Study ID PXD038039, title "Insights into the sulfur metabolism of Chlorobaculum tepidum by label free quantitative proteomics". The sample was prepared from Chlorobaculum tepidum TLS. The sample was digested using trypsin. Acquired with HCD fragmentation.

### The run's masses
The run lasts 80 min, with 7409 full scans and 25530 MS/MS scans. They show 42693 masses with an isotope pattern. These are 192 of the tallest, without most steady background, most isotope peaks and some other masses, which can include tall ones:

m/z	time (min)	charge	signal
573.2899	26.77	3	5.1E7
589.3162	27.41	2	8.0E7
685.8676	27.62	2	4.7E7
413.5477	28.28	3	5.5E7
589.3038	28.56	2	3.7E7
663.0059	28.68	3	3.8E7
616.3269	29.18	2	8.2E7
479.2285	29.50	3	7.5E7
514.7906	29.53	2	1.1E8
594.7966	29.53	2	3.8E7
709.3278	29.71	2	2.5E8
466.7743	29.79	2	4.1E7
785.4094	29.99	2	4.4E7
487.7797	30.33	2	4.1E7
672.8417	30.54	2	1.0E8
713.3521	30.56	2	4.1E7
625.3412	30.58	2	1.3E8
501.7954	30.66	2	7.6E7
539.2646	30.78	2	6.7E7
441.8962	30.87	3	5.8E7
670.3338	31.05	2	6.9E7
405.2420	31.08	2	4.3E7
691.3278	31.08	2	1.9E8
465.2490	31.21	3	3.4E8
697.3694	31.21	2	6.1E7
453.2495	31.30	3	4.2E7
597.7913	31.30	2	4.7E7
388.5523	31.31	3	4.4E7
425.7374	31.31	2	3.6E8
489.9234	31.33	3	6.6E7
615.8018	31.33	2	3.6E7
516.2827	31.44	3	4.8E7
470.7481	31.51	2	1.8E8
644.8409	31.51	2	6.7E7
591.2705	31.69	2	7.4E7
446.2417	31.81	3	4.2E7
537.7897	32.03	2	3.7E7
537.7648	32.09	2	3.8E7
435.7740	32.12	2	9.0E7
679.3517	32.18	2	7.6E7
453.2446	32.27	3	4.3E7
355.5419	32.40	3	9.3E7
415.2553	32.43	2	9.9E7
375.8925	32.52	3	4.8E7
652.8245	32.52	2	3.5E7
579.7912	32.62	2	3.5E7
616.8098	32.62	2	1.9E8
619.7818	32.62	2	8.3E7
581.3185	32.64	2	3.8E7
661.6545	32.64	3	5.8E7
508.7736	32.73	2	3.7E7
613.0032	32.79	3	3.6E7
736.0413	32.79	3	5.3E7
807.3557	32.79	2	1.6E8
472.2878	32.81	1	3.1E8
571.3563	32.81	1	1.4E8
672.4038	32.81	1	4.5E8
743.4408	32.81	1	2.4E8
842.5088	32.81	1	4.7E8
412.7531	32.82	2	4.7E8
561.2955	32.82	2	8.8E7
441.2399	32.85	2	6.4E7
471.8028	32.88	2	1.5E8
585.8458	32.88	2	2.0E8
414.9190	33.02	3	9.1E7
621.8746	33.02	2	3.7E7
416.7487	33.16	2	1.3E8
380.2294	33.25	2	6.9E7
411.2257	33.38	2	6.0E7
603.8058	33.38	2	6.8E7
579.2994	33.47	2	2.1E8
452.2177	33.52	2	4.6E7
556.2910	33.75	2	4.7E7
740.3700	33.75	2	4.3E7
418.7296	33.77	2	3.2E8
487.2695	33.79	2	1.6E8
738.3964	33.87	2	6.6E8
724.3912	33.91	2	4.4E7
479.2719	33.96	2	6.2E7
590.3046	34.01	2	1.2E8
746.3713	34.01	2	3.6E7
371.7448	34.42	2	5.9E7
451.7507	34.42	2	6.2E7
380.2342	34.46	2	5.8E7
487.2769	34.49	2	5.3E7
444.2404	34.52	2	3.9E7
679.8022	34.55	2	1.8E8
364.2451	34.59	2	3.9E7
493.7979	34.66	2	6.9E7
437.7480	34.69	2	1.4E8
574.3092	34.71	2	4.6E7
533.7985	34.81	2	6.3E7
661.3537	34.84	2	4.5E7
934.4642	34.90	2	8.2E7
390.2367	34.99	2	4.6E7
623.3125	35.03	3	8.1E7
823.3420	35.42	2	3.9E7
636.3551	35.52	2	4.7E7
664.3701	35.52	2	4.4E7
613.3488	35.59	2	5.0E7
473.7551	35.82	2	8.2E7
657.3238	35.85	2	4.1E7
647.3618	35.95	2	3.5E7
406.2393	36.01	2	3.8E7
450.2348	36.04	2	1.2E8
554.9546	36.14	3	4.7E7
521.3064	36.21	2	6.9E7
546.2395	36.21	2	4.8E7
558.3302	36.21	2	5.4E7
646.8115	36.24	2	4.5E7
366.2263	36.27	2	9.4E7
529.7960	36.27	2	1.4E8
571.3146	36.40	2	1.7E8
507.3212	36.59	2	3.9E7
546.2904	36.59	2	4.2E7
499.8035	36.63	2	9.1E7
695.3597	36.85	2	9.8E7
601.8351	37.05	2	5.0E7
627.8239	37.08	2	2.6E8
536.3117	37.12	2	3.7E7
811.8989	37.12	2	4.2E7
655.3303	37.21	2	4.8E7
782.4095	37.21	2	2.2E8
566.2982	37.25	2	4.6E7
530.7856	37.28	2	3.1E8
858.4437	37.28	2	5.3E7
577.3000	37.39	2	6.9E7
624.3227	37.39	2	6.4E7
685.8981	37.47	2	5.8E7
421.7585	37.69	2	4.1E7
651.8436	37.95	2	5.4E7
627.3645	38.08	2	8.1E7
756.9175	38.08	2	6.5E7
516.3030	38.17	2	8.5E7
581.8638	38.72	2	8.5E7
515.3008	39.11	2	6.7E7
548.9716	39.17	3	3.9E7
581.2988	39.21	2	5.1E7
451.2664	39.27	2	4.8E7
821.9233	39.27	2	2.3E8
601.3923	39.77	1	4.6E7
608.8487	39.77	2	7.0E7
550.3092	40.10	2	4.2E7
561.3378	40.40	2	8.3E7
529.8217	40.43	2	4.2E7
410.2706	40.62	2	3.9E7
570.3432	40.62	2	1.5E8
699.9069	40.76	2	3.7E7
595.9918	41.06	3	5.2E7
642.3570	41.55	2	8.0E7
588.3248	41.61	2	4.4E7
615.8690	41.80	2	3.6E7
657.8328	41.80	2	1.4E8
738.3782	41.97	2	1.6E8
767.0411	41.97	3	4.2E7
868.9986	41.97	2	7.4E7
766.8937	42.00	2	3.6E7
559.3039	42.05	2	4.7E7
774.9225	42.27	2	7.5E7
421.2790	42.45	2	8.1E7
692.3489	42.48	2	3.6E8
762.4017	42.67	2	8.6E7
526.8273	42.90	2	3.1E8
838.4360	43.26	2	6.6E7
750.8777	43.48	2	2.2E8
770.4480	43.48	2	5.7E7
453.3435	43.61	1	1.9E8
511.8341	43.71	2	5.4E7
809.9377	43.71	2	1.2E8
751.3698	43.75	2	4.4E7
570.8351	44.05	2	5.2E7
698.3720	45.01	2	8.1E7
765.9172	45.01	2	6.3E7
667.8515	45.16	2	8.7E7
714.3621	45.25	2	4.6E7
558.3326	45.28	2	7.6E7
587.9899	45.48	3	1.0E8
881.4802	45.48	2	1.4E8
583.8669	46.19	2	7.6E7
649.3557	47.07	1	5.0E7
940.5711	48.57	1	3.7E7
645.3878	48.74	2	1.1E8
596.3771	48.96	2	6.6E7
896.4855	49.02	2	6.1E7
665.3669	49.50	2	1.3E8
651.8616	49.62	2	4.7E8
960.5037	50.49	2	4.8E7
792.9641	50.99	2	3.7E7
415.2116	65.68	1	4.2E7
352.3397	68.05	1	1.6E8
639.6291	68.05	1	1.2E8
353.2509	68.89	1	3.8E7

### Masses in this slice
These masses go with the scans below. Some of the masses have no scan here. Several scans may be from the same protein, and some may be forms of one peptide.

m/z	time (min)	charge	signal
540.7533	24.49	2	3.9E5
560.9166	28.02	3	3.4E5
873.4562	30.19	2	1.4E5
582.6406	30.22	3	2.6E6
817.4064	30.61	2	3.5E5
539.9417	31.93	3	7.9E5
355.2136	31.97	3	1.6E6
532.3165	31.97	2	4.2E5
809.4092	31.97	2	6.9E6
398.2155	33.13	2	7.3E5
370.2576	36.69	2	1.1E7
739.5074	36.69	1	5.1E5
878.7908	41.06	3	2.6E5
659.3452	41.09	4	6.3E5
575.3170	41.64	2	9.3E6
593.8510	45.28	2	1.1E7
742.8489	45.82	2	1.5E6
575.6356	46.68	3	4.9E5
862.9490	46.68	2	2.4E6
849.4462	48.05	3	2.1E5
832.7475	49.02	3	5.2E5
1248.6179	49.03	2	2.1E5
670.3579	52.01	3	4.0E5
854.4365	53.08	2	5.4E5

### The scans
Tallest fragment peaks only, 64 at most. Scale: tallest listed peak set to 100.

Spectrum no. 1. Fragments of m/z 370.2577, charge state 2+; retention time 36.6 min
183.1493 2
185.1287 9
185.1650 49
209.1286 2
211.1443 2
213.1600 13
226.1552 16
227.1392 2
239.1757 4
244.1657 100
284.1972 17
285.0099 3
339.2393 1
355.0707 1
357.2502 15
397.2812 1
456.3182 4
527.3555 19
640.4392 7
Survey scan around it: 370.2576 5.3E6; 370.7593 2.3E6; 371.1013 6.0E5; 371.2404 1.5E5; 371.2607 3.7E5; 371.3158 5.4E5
Assigned peaks:
- LP-28 internal, 183.1493
- LA internal, 185.1287
- a2, 185.1650
- LP internal, 211.1443
- b2, 213.1600
- y2-18, 226.1552
- y2-17, 227.1392
- y2, 244.1657
- b3, 284.1972
- y3-18, 339.2393
- y3, 357.2502
- LAVL internal, 397.2812
- y4, 456.3182
- y5, 527.3555
- y6, 640.4392
Best hit: VLAVLPK
How sure: 99%

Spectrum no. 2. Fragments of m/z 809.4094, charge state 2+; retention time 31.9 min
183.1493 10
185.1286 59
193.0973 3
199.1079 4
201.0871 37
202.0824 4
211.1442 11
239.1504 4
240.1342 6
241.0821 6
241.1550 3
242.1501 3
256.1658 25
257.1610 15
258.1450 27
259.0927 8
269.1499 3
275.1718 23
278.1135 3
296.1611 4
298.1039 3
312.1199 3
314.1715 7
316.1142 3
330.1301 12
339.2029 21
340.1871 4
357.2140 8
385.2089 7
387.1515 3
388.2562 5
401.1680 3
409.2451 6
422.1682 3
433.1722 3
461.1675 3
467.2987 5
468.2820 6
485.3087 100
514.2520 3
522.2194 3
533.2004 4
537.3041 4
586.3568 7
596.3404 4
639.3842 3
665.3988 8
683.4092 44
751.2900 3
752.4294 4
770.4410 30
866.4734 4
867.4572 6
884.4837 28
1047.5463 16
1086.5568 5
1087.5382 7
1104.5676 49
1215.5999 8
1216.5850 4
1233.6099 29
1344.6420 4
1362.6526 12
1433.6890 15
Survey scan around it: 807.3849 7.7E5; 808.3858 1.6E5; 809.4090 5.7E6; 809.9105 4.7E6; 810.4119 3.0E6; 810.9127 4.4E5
Assigned peaks:
- PI-28 internal, 183.1493
- b2, 185.1286
- PT internal, 199.1079
- AE internal, 201.0871
- NS internal, 202.0824
- PI internal, 211.1442
- EE-18 internal, 241.0821
- IQ internal, 242.1501
- b3, 256.1658
- y2-18, 257.1610
- y2-17, 258.1450
- EE internal, 259.0927
- y2, 275.1718
- YN internal, 278.1135
- PTP internal, 296.1611
- EEG-18 internal, 298.1039
- AEE-18 internal, 312.1199
- LAE internal, 314.1715
- EEG internal, 316.1142
- AEE internal, 330.1301
- PIQ internal, 339.2029
- a4, 357.2140
- b4, 385.2089
- AEEG internal, 387.1515
- y3, 388.2562
- PTPI internal, 409.2451
- GYNS internal, 422.1682
- y4-18, 467.2987
- y4-17, 468.2820
- y4, 485.3087
- b5, 514.2520
- PTPIQ internal, 537.3041
- y5, 586.3568
- y6-18, 665.3988
- y6, 683.4092
- y7-18, 752.4294
- y7, 770.4410
- y8-18, 866.4734
- y8-17, 867.4572
- y8, 884.4837
- y9, 1047.5463
- y10-18, 1086.5568
- y10-17, 1087.5382
- y10, 1104.5676
- y11-18, 1215.5999
- y11-17, 1216.5850
- y11, 1233.6099
- y12-18, 1344.6420
- y12, 1362.6526
- y13, 1433.6890
Best hit: ALAEEGYNSPTPIQK
How sure: 99%

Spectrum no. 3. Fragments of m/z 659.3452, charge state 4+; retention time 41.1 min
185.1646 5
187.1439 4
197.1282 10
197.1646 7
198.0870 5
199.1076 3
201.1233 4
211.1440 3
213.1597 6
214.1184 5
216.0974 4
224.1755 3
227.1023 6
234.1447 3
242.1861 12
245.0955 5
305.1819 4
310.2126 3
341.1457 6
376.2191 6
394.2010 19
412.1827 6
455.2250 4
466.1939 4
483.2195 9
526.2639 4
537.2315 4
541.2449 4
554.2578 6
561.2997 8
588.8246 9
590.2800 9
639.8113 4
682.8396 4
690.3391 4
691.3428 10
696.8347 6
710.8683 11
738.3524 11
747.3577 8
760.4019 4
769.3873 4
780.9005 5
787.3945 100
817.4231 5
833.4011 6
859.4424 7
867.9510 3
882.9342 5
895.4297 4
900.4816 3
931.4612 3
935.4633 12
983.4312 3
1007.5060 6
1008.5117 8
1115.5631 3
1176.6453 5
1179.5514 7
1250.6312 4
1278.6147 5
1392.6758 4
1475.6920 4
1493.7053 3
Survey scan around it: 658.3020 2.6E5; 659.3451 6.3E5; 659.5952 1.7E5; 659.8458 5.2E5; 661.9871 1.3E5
Assigned peaks:
- VI-28 internal, 185.1646
- PV internal, 197.1282
- NT-18 internal, 198.0870
- PE-28 internal, 199.1076
- b4-17^2, 211.1440
- VI internal, 213.1597
- VN internal, 214.1184
- NT internal, 216.0974
- b2-18, 224.1755
- PE internal, 227.1023
- y2, 234.1447
- b2, 242.1861
- PM(ox) internal, 245.0955
- y3, 305.1819
- IPV internal, 310.2126
- PEN internal, 341.1457
- y4, 376.2191
- y8^2, 394.2010
- PENA internal, 412.1827
- PENAA internal, 483.2195
- PENAAA internal, 554.2578
- y6, 561.2997
- b10^2, 588.8246
- y7, 690.3391
- PVIEDH internal, 691.3428
- b12^2, 710.8683
- b13^2, 760.4019
- y8-18, 769.3873
- y8, 787.3945
- b14^2, 817.4231
- b15-17^2, 859.4424
- b15^2, 867.9510
- y9, 900.4816
- y11, 1115.5631
- b10, 1176.6453
Best hit: KIPVIEDHPFPM(ox)VNTIPENAAASK
How sure: 99%

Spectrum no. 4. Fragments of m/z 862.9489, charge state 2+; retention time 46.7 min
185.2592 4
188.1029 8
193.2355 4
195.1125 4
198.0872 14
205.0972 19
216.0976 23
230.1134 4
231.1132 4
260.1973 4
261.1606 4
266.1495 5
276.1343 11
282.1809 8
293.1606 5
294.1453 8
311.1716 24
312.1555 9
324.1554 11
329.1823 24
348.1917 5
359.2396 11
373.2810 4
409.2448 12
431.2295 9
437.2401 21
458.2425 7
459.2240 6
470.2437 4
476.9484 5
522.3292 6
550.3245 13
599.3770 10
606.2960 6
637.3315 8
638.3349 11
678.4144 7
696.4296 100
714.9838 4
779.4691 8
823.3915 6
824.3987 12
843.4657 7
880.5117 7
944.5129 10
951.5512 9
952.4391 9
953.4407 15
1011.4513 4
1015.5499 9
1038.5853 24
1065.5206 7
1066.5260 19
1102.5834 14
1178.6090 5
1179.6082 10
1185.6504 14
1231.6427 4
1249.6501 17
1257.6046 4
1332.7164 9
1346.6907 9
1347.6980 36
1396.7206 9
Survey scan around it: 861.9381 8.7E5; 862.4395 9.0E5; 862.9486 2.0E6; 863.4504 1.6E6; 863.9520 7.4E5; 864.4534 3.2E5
Assigned peaks:
- a2, 188.1029
- PP internal, 195.1125
- b2-18, 198.0872
- b2, 216.0976
- y2, 260.1973
- LF internal, 261.1606
- b3-18, 311.1716
- b3-17, 312.1555
- PPE internal, 324.1554
- b3, 329.1823
- SLF internal, 348.1917
- y3, 373.2810
- PPEI internal, 437.2401
- b4-18, 458.2425
- b4-17, 459.2240
- PPEII internal, 550.3245
- y5, 599.3770
- b5-17, 606.2960
- y6-18, 678.4144
- y6, 696.4296
- y7-64, 779.4691
- y7, 843.4657
- y8-64, 880.5117
- y8, 944.5129
- y9-64, 951.5512
- y9, 1015.5499
- y10-64, 1038.5853
- y10, 1102.5834
- y11-64, 1185.6504
- y11-18, 1231.6427
- y11, 1249.6501
- y12-64, 1332.7164
- y12, 1396.7206
Best hit: QSLFFSATM(ox)PPEIIK
How sure: 99%

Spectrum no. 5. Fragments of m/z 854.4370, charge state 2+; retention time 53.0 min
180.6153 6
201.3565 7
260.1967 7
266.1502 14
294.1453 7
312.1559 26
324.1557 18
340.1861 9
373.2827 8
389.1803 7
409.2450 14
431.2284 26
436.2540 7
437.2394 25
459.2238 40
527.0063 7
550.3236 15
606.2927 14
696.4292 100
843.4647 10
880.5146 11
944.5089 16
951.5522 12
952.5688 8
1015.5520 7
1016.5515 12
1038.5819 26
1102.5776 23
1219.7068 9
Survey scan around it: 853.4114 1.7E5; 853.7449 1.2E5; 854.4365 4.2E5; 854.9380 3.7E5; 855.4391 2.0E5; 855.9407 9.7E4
Against scan 4, the neutral mass is about 17.02 Da lighter. The peaks in common include that scan's y2, y3, y6, y7, y8, y9 and y10. Moved by the same mass: scan 4's b3 to 312.1559.
Assigned peaks:
- y2, 260.1967
- b3-18, 294.1453
- b3, 312.1559
- PPE internal, 324.1557
- PEI internal, 340.1861
- y3, 373.2827
- a4, 431.2284
- PPEI internal, 437.2394
- b4, 459.2238
- PPEII internal, 550.3236
- b5, 606.2927
- y6, 696.4292
- y7, 843.4647
- y8-64, 880.5146
- y8, 944.5089
- y9-64, 951.5522
- y9, 1015.5520
- y10-64, 1038.5819
- y10, 1102.5776
Best hit: (pyro)-QSLFFSATM(ox)PPEIIK
How sure: 99%

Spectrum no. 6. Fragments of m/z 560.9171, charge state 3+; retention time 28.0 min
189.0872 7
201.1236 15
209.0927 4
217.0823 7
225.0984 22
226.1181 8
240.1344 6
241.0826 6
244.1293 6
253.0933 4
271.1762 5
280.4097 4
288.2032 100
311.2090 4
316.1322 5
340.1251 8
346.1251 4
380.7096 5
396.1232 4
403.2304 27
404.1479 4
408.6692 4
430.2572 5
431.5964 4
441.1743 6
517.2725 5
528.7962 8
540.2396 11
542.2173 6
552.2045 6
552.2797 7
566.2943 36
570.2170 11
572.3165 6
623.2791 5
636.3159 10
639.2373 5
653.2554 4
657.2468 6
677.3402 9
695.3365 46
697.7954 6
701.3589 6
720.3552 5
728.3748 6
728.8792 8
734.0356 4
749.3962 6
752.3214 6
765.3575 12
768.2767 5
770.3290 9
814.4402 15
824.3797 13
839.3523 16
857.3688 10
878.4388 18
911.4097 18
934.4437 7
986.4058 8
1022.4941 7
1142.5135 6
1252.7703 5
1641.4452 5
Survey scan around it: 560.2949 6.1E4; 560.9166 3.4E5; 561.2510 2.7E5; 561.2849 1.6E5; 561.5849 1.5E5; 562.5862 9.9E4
Assigned peaks:
- DT-28 internal, 189.0872
- b2, 201.1236
- DT internal, 217.0823
- SH internal, 225.0984
- HD internal, 253.0933
- y2-17, 271.1762
- y2, 288.2032
- SHD internal, 340.1251
- DTE internal, 346.1251
- y3, 403.2304
- SHDT internal, 441.1743
- b5, 540.2396
- y4, 566.2943
- b6-18, 623.2791
- y5, 695.3365
- b7-18, 752.3214
- b7, 770.3290
- y6, 824.3797
- b8-18, 839.3523
- b8, 857.3688
- y7, 911.4097
- b9, 986.4058
Best hit: TVSHDTESEEYDLR
How sure: 99%

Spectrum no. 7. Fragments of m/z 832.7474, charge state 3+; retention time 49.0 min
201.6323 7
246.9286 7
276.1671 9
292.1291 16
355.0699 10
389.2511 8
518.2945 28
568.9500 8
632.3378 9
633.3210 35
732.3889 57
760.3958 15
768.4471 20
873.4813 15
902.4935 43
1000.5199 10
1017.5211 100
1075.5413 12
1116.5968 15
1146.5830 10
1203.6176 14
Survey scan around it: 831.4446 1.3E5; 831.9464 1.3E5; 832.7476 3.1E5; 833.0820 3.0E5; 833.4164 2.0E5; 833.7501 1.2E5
Assigned peaks:
- y2, 276.1671
- QY internal, 292.1291
- y3, 389.2511
- y4, 518.2945
- b6, 632.3378
- y5, 633.3210
- y6, 732.3889
- b7, 760.3958
- b8, 873.4813
- y8, 902.4935
- y9, 1017.5211
- b10, 1075.5413
- y10, 1116.5968
- b11, 1146.5830
- y11, 1203.6176
Best hit: VAIGQYQLSDAM(ox)SVDAVVDEITR
How sure: 99%

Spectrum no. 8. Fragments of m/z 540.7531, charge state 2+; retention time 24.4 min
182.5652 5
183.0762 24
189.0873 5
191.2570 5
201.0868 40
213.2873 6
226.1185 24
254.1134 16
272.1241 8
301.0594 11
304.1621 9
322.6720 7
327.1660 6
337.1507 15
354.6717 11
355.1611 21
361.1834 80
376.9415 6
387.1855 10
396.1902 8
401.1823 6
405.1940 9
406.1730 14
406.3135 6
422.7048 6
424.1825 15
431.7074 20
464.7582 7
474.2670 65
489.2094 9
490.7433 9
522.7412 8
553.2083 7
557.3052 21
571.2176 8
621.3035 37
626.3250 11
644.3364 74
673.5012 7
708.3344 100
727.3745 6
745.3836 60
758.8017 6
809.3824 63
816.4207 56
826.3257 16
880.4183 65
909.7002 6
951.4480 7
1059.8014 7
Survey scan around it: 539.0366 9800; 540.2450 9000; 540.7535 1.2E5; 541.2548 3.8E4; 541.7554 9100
Assigned peaks:
- b2-18, 183.0762
- TS internal, 189.0873
- b2, 201.0868
- b3-18, 254.1134
- b3, 272.1241
- y2, 304.1621
- y6-64^2, 322.6720
- y6^2, 354.6717
- b4-18, 355.1611
- y3, 361.1834
- y7-18^2, 396.1902
- y7^2, 405.1940
- y8-18^2, 431.7074
- y4, 474.2670
- y5-64, 557.3052
- y5, 621.3035
- y6-64, 644.3364
- y6, 708.3344
- y7-64, 745.3836
- y7, 809.3824
- y8-64, 816.4207
- y8, 880.4183
- y9, 951.4480
Best hit: EAATSM(ox)IGER
How sure: 99%

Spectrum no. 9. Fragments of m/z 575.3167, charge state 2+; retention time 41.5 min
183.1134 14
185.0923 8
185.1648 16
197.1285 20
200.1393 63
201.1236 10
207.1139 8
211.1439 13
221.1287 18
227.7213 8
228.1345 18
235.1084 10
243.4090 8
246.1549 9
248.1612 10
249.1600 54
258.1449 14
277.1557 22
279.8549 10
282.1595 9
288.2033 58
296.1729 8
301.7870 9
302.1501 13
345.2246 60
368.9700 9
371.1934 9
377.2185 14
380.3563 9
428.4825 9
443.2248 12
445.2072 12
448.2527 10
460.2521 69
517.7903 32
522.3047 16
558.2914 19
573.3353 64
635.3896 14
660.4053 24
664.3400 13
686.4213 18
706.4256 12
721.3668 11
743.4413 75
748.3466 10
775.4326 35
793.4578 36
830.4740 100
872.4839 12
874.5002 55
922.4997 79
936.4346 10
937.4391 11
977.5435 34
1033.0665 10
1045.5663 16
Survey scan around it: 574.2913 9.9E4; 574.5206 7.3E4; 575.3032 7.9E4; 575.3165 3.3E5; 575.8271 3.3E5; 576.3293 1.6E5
Assigned peaks:
- a2, 200.1393
- b2, 228.1345
- y4, 522.3047
- y5, 635.3896
- y6, 706.4256
- y7, 793.4578
- y8, 922.4997
Best hit: NIESALVFTR
How sure: 99%
Further peaks fit a co-eluting peptide: YIVDLVTATR [z=2] - b2 277.1557, y4 448.2527, y6 660.4053, y7 775.4326, y8 874.5002

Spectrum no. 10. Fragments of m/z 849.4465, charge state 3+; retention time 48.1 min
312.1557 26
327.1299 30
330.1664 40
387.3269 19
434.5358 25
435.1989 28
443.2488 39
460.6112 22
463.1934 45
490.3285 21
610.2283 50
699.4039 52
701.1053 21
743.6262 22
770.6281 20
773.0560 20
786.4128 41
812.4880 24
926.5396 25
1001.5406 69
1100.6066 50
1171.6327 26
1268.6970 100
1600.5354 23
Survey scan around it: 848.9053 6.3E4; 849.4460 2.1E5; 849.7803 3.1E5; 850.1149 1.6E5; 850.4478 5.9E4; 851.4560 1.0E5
Assigned peaks: -
Best hit: unknown

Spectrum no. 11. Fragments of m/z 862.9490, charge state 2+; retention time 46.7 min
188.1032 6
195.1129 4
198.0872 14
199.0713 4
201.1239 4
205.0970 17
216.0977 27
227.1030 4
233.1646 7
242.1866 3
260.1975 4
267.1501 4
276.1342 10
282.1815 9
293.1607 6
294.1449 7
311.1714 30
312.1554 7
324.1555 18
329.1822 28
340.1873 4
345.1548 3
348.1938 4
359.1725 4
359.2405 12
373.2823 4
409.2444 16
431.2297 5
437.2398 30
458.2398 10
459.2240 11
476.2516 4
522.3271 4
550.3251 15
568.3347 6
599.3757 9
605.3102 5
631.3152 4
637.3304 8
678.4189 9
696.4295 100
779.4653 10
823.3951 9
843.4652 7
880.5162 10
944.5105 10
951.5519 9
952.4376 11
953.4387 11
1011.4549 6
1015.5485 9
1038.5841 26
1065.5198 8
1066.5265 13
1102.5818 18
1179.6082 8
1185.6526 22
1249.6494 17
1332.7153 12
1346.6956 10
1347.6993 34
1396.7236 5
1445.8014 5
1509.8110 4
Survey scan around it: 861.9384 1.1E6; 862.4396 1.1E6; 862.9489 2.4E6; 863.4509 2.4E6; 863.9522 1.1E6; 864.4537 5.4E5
Same precursor as scan 4 and at about the same time. Recurring here: that scan's y5, y6, y7, y8, y9, y10, y11 and y12.
Assigned peaks:
- a2, 188.1032
- PP internal, 195.1129
- b2-18, 198.0872
- b2-17, 199.0713
- SL internal, 201.1239
- b2, 216.0977
- PE internal, 227.1030
- y2-18, 242.1866
- y2, 260.1975
- b3-18, 311.1714
- b3-17, 312.1554
- PPE internal, 324.1555
- b3, 329.1822
- PEI internal, 340.1873
- SLF internal, 348.1938
- y3, 373.2823
- PPEI internal, 437.2398
- b4-18, 458.2398
- b4-17, 459.2240
- b4, 476.2516
- PPEII internal, 550.3251
- y5, 599.3757
- b5-18, 605.3102
- y6-18, 678.4189
- y6, 696.4295
- y7-64, 779.4653
- y7, 843.4652
- y8-64, 880.5162
- y8, 944.5105
- y9-64, 951.5519
- b9-18, 1011.4549
- y9, 1015.5485
- y10-64, 1038.5841
- y10, 1102.5818
- y11-64, 1185.6526
- y11, 1249.6494
- y12-64, 1332.7153
- y12, 1396.7236
- y13-64, 1445.8014
- y13, 1509.8110
Best hit: QSLFFSATM(ox)PPEIIK
How sure: 99%

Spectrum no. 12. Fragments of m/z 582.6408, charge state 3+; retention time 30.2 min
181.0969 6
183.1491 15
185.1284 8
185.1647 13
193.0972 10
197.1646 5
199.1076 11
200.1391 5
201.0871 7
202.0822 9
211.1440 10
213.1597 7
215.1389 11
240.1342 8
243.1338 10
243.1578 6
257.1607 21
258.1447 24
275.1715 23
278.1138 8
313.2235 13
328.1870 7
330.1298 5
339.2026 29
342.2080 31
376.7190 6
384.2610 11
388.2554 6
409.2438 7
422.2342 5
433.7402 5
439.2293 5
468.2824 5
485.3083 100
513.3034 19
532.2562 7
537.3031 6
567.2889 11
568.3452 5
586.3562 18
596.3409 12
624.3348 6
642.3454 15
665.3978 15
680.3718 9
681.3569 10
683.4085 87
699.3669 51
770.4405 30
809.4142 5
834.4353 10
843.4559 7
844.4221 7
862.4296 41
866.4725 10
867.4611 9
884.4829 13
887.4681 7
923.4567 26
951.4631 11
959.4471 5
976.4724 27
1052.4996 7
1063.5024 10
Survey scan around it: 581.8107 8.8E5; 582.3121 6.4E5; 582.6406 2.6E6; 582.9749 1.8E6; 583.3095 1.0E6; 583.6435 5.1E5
Compared with scan 2, this peptide measures about 128.10 Da heavier. The peaks in common include that scan's y2, y3, y4, y5, y6, y7 and y8. Moved by the same mass: scan 2's b2 to 313.2235 (b3 here), b3 to 384.2610 (b4 here), b4 to 513.3034 (b5 here), b5 to 642.3454 (b6 here).
Assigned peaks:
- PT-18 internal, 181.0969
- PI-28 internal, 183.1491
- AL internal, 185.1284
- PT internal, 199.1076
- b2, 200.1391
- AE internal, 201.0871
- NS internal, 202.0822
- PI internal, 211.1440
- y4^2, 243.1578
- y2-18, 257.1607
- y2-17, 258.1447
- y2, 275.1715
- YN internal, 278.1138
- b3, 313.2235
- AEE internal, 330.1298
- PIQ internal, 339.2026
- y6^2, 342.2080
- y7-18^2, 376.7190
- b4, 384.2610
- y3, 388.2554
- PTPI internal, 409.2438
- y8-18^2, 433.7402
- y4-17, 468.2824
- y4, 485.3083
- b5, 513.3034
- b10^2, 532.2562
- PTPIQ internal, 537.3031
- y5-18, 568.3452
- y5, 586.3562
- b6-18, 624.3348
- b6, 642.3454
- y6-18, 665.3978
- b7-18, 681.3569
- y6, 683.4085
- b7, 699.3669
- y7, 770.4405
- y15^2, 809.4142
- a8, 834.4353
- b8-18, 844.4221
- b8, 862.4296
- y8-18, 866.4725
- y8-17, 867.4611
- y8, 884.4829
- b9-17, 959.4471
- b9, 976.4724
- b10, 1063.5024
Best hit: KALAEEGYNSPTPIQK
How sure: 99%

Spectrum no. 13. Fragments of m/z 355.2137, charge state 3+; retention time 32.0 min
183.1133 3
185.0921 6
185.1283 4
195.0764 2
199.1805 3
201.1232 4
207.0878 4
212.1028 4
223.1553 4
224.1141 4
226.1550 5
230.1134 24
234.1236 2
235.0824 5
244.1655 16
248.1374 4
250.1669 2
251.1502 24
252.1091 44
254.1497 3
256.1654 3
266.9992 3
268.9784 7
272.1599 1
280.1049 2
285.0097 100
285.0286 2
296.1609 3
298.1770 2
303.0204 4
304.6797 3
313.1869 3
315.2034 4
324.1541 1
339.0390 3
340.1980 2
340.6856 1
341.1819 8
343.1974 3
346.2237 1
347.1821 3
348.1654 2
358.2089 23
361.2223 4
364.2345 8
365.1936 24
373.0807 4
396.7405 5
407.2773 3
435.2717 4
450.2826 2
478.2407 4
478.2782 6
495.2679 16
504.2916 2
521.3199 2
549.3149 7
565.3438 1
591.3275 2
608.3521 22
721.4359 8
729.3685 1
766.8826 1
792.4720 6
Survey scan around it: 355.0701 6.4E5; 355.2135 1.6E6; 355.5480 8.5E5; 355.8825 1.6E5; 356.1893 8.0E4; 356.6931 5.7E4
Assigned peaks:
- b2-18, 183.1133
- b2, 201.1232
- SAA-18 internal, 212.1028
- y2-18, 226.1550
- SAA internal, 230.1134
- y2, 244.1655
- y4^2, 248.1374
- b3-18, 254.1497
- AAI internal, 256.1654
- b3, 272.1599
- y5^2, 304.6797
- a4, 315.2034
- y3-18, 340.1980
- y3-17, 341.1819
- b4, 343.1974
- y3, 358.2089
- y6^2, 361.2223
- ILH internal, 364.2345
- LHN internal, 365.1936
- y7^2, 396.7405
- AILH internal, 435.2717
- y4-17, 478.2407
- ILHN internal, 478.2782
- y4, 495.2679
- y5-17, 591.3275
- y5, 608.3521
- y6, 721.4359
- y7, 792.4720
Best hit: LSAAILHNPK
How sure: 99%

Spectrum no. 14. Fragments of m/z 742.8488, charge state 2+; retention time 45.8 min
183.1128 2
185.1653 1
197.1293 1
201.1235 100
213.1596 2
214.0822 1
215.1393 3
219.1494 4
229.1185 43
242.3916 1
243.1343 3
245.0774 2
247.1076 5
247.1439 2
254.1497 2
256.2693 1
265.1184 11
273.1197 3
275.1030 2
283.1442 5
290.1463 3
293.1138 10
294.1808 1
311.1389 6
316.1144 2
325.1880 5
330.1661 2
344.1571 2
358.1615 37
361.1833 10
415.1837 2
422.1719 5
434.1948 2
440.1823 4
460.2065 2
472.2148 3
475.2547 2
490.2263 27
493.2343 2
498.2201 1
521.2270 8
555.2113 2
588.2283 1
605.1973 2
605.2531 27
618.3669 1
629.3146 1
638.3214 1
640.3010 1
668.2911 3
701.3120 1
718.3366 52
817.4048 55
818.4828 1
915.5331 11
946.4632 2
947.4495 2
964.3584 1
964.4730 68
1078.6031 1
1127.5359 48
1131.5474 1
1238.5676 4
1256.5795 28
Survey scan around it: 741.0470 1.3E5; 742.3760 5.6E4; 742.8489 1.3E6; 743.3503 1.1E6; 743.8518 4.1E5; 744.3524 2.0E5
Assigned peaks:
- VL-28 internal, 185.1653
- a2, 201.1235
- VL internal, 213.1596
- IE-28 internal, 215.1393
- FV-28 internal, 219.1494
- b2, 229.1185
- IE internal, 243.1343
- DE internal, 245.0774
- FV internal, 247.1439
- EY-28 internal, 265.1184
- y2-17, 273.1197
- EY-18 internal, 275.1030
- YF-28 internal, 283.1442
- y2, 290.1463
- EY internal, 293.1138
- YF internal, 311.1389
- DEA internal, 316.1144
- a3, 330.1661
- y3-17, 344.1571
- b3, 358.1615
- y3, 361.1833
- EYF-18 internal, 422.1719
- EYF internal, 440.1823
- y4-18, 472.2148
- FVLD internal, 475.2547
- y4, 490.2263
- b4, 521.2270
- y5-17, 588.2283
- y5, 605.2531
- a5, 640.3010
- b5, 668.2911
- y6-17, 701.3120
- y6, 718.3366
- y7, 817.4048
- y8-18, 946.4632
- y8-17, 947.4495
- y8, 964.4730
- y9, 1127.5359
- y10-18, 1238.5676
- y10, 1256.5795
Best hit: DIEYFVLDEADR
How sure: 99%

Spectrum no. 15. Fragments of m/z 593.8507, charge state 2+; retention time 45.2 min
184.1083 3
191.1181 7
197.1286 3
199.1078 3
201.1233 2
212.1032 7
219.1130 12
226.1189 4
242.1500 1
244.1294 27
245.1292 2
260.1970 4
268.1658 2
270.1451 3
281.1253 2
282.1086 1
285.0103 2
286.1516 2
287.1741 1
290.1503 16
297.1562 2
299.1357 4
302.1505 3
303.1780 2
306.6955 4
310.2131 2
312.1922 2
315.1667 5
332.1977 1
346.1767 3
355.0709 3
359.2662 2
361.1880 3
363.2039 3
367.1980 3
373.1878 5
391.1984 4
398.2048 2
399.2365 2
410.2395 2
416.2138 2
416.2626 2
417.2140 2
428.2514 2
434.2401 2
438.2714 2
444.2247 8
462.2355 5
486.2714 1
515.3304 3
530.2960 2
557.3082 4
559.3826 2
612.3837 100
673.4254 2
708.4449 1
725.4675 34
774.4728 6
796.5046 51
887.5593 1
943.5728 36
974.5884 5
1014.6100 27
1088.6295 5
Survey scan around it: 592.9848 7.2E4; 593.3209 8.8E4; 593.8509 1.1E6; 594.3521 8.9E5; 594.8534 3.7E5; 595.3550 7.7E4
Assigned peaks:
- AF-28 internal, 191.1181
- PV internal, 197.1286
- AF internal, 219.1130
- b3-18, 226.1189
- LQ internal, 242.1500
- b3, 244.1294
- y2-17, 286.1516
- AAF internal, 290.1503
- y2, 303.1780
- y5^2, 306.6955
- LPV internal, 310.2131
- FAL internal, 332.1977
- AAFA internal, 361.1880
- a4, 363.2039
- b4-18, 373.1878
- b4, 391.1984
- y3-17, 399.2365
- y3, 416.2626
- a5, 434.2401
- PVLQ internal, 438.2714
- b5-18, 444.2247
- b5, 462.2355
- y4, 515.3304
- b6-18, 557.3082
- y5, 612.3837
- y6-17, 708.4449
- y6, 725.4675
- y7, 796.5046
- y8, 943.5728
- y9, 1014.6100
Best hit: TAAFALPVLQR
How sure: 99%

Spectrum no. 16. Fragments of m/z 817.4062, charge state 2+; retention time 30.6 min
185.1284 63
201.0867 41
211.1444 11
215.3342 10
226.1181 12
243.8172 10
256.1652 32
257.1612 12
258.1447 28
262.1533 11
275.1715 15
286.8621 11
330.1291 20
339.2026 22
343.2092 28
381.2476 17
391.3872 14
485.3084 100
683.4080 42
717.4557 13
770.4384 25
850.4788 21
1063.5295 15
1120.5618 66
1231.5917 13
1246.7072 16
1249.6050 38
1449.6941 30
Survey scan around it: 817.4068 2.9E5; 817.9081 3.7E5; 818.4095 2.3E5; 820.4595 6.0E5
Assigned peaks: -
Best hit: unidentified

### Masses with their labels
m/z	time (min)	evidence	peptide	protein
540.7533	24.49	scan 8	EAATSM(ox)IGER	truB
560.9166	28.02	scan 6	TVSHDTESEEYDLR	truB
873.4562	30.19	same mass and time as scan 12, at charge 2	KALAEEGYNSPTPIQK	deaD-2
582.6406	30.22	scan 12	KALAEEGYNSPTPIQK	deaD-2
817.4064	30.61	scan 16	unlabelled	-
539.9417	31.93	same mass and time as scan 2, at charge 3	ALAEEGYNSPTPIQK	deaD-2
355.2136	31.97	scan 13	LSAAILHNPK	deaD-2
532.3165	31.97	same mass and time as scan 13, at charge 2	LSAAILHNPK	deaD-2
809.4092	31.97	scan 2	ALAEEGYNSPTPIQK	deaD-2
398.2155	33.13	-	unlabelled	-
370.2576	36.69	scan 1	VLAVLPK	deaD-2
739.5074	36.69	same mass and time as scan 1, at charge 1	VLAVLPK	deaD-2
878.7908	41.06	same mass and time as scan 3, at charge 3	KIPVIEDHPFPM(ox)VNTIPENAAASK	deaD-2
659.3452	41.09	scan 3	KIPVIEDHPFPM(ox)VNTIPENAAASK	deaD-2
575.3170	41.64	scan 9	NIESALVFTR	deaD-2
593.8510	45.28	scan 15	TAAFALPVLQR	deaD-2
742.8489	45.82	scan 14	DIEYFVLDEADR	deaD-2
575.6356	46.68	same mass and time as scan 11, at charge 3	QSLFFSATM(ox)PPEIIK	deaD-2
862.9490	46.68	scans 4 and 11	QSLFFSATM(ox)PPEIIK	deaD-2
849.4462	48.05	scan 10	unlabelled	-
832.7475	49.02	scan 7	VAIGQYQLSDAM(ox)SVDAVVDEITR	truB
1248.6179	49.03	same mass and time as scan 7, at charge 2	VAIGQYQLSDAM(ox)SVDAVVDEITR	truB
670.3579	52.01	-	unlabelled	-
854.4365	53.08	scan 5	(pyro)-QSLFFSATM(ox)PPEIIK	deaD-2

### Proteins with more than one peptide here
- Scans 1, 2, 3, 4, 5, 9, 11, 12, 13, 14 and 15: 9 peptides of DEAD-box ATP-dependent RNA helicase RhpA (deaD-2, Q8KDL3). These scans cover residues 14-29, 52-62, 148-159, 172-178, 181-205, 243-252 and 366-389 of its 414 residues.
- Scans 6, 7 and 8: 3 peptides of tRNA pseudouridine synthase B (truB, Q8KFS9). These scans cover residues 92-105, 117-126 and 211-233 of its 240 residues.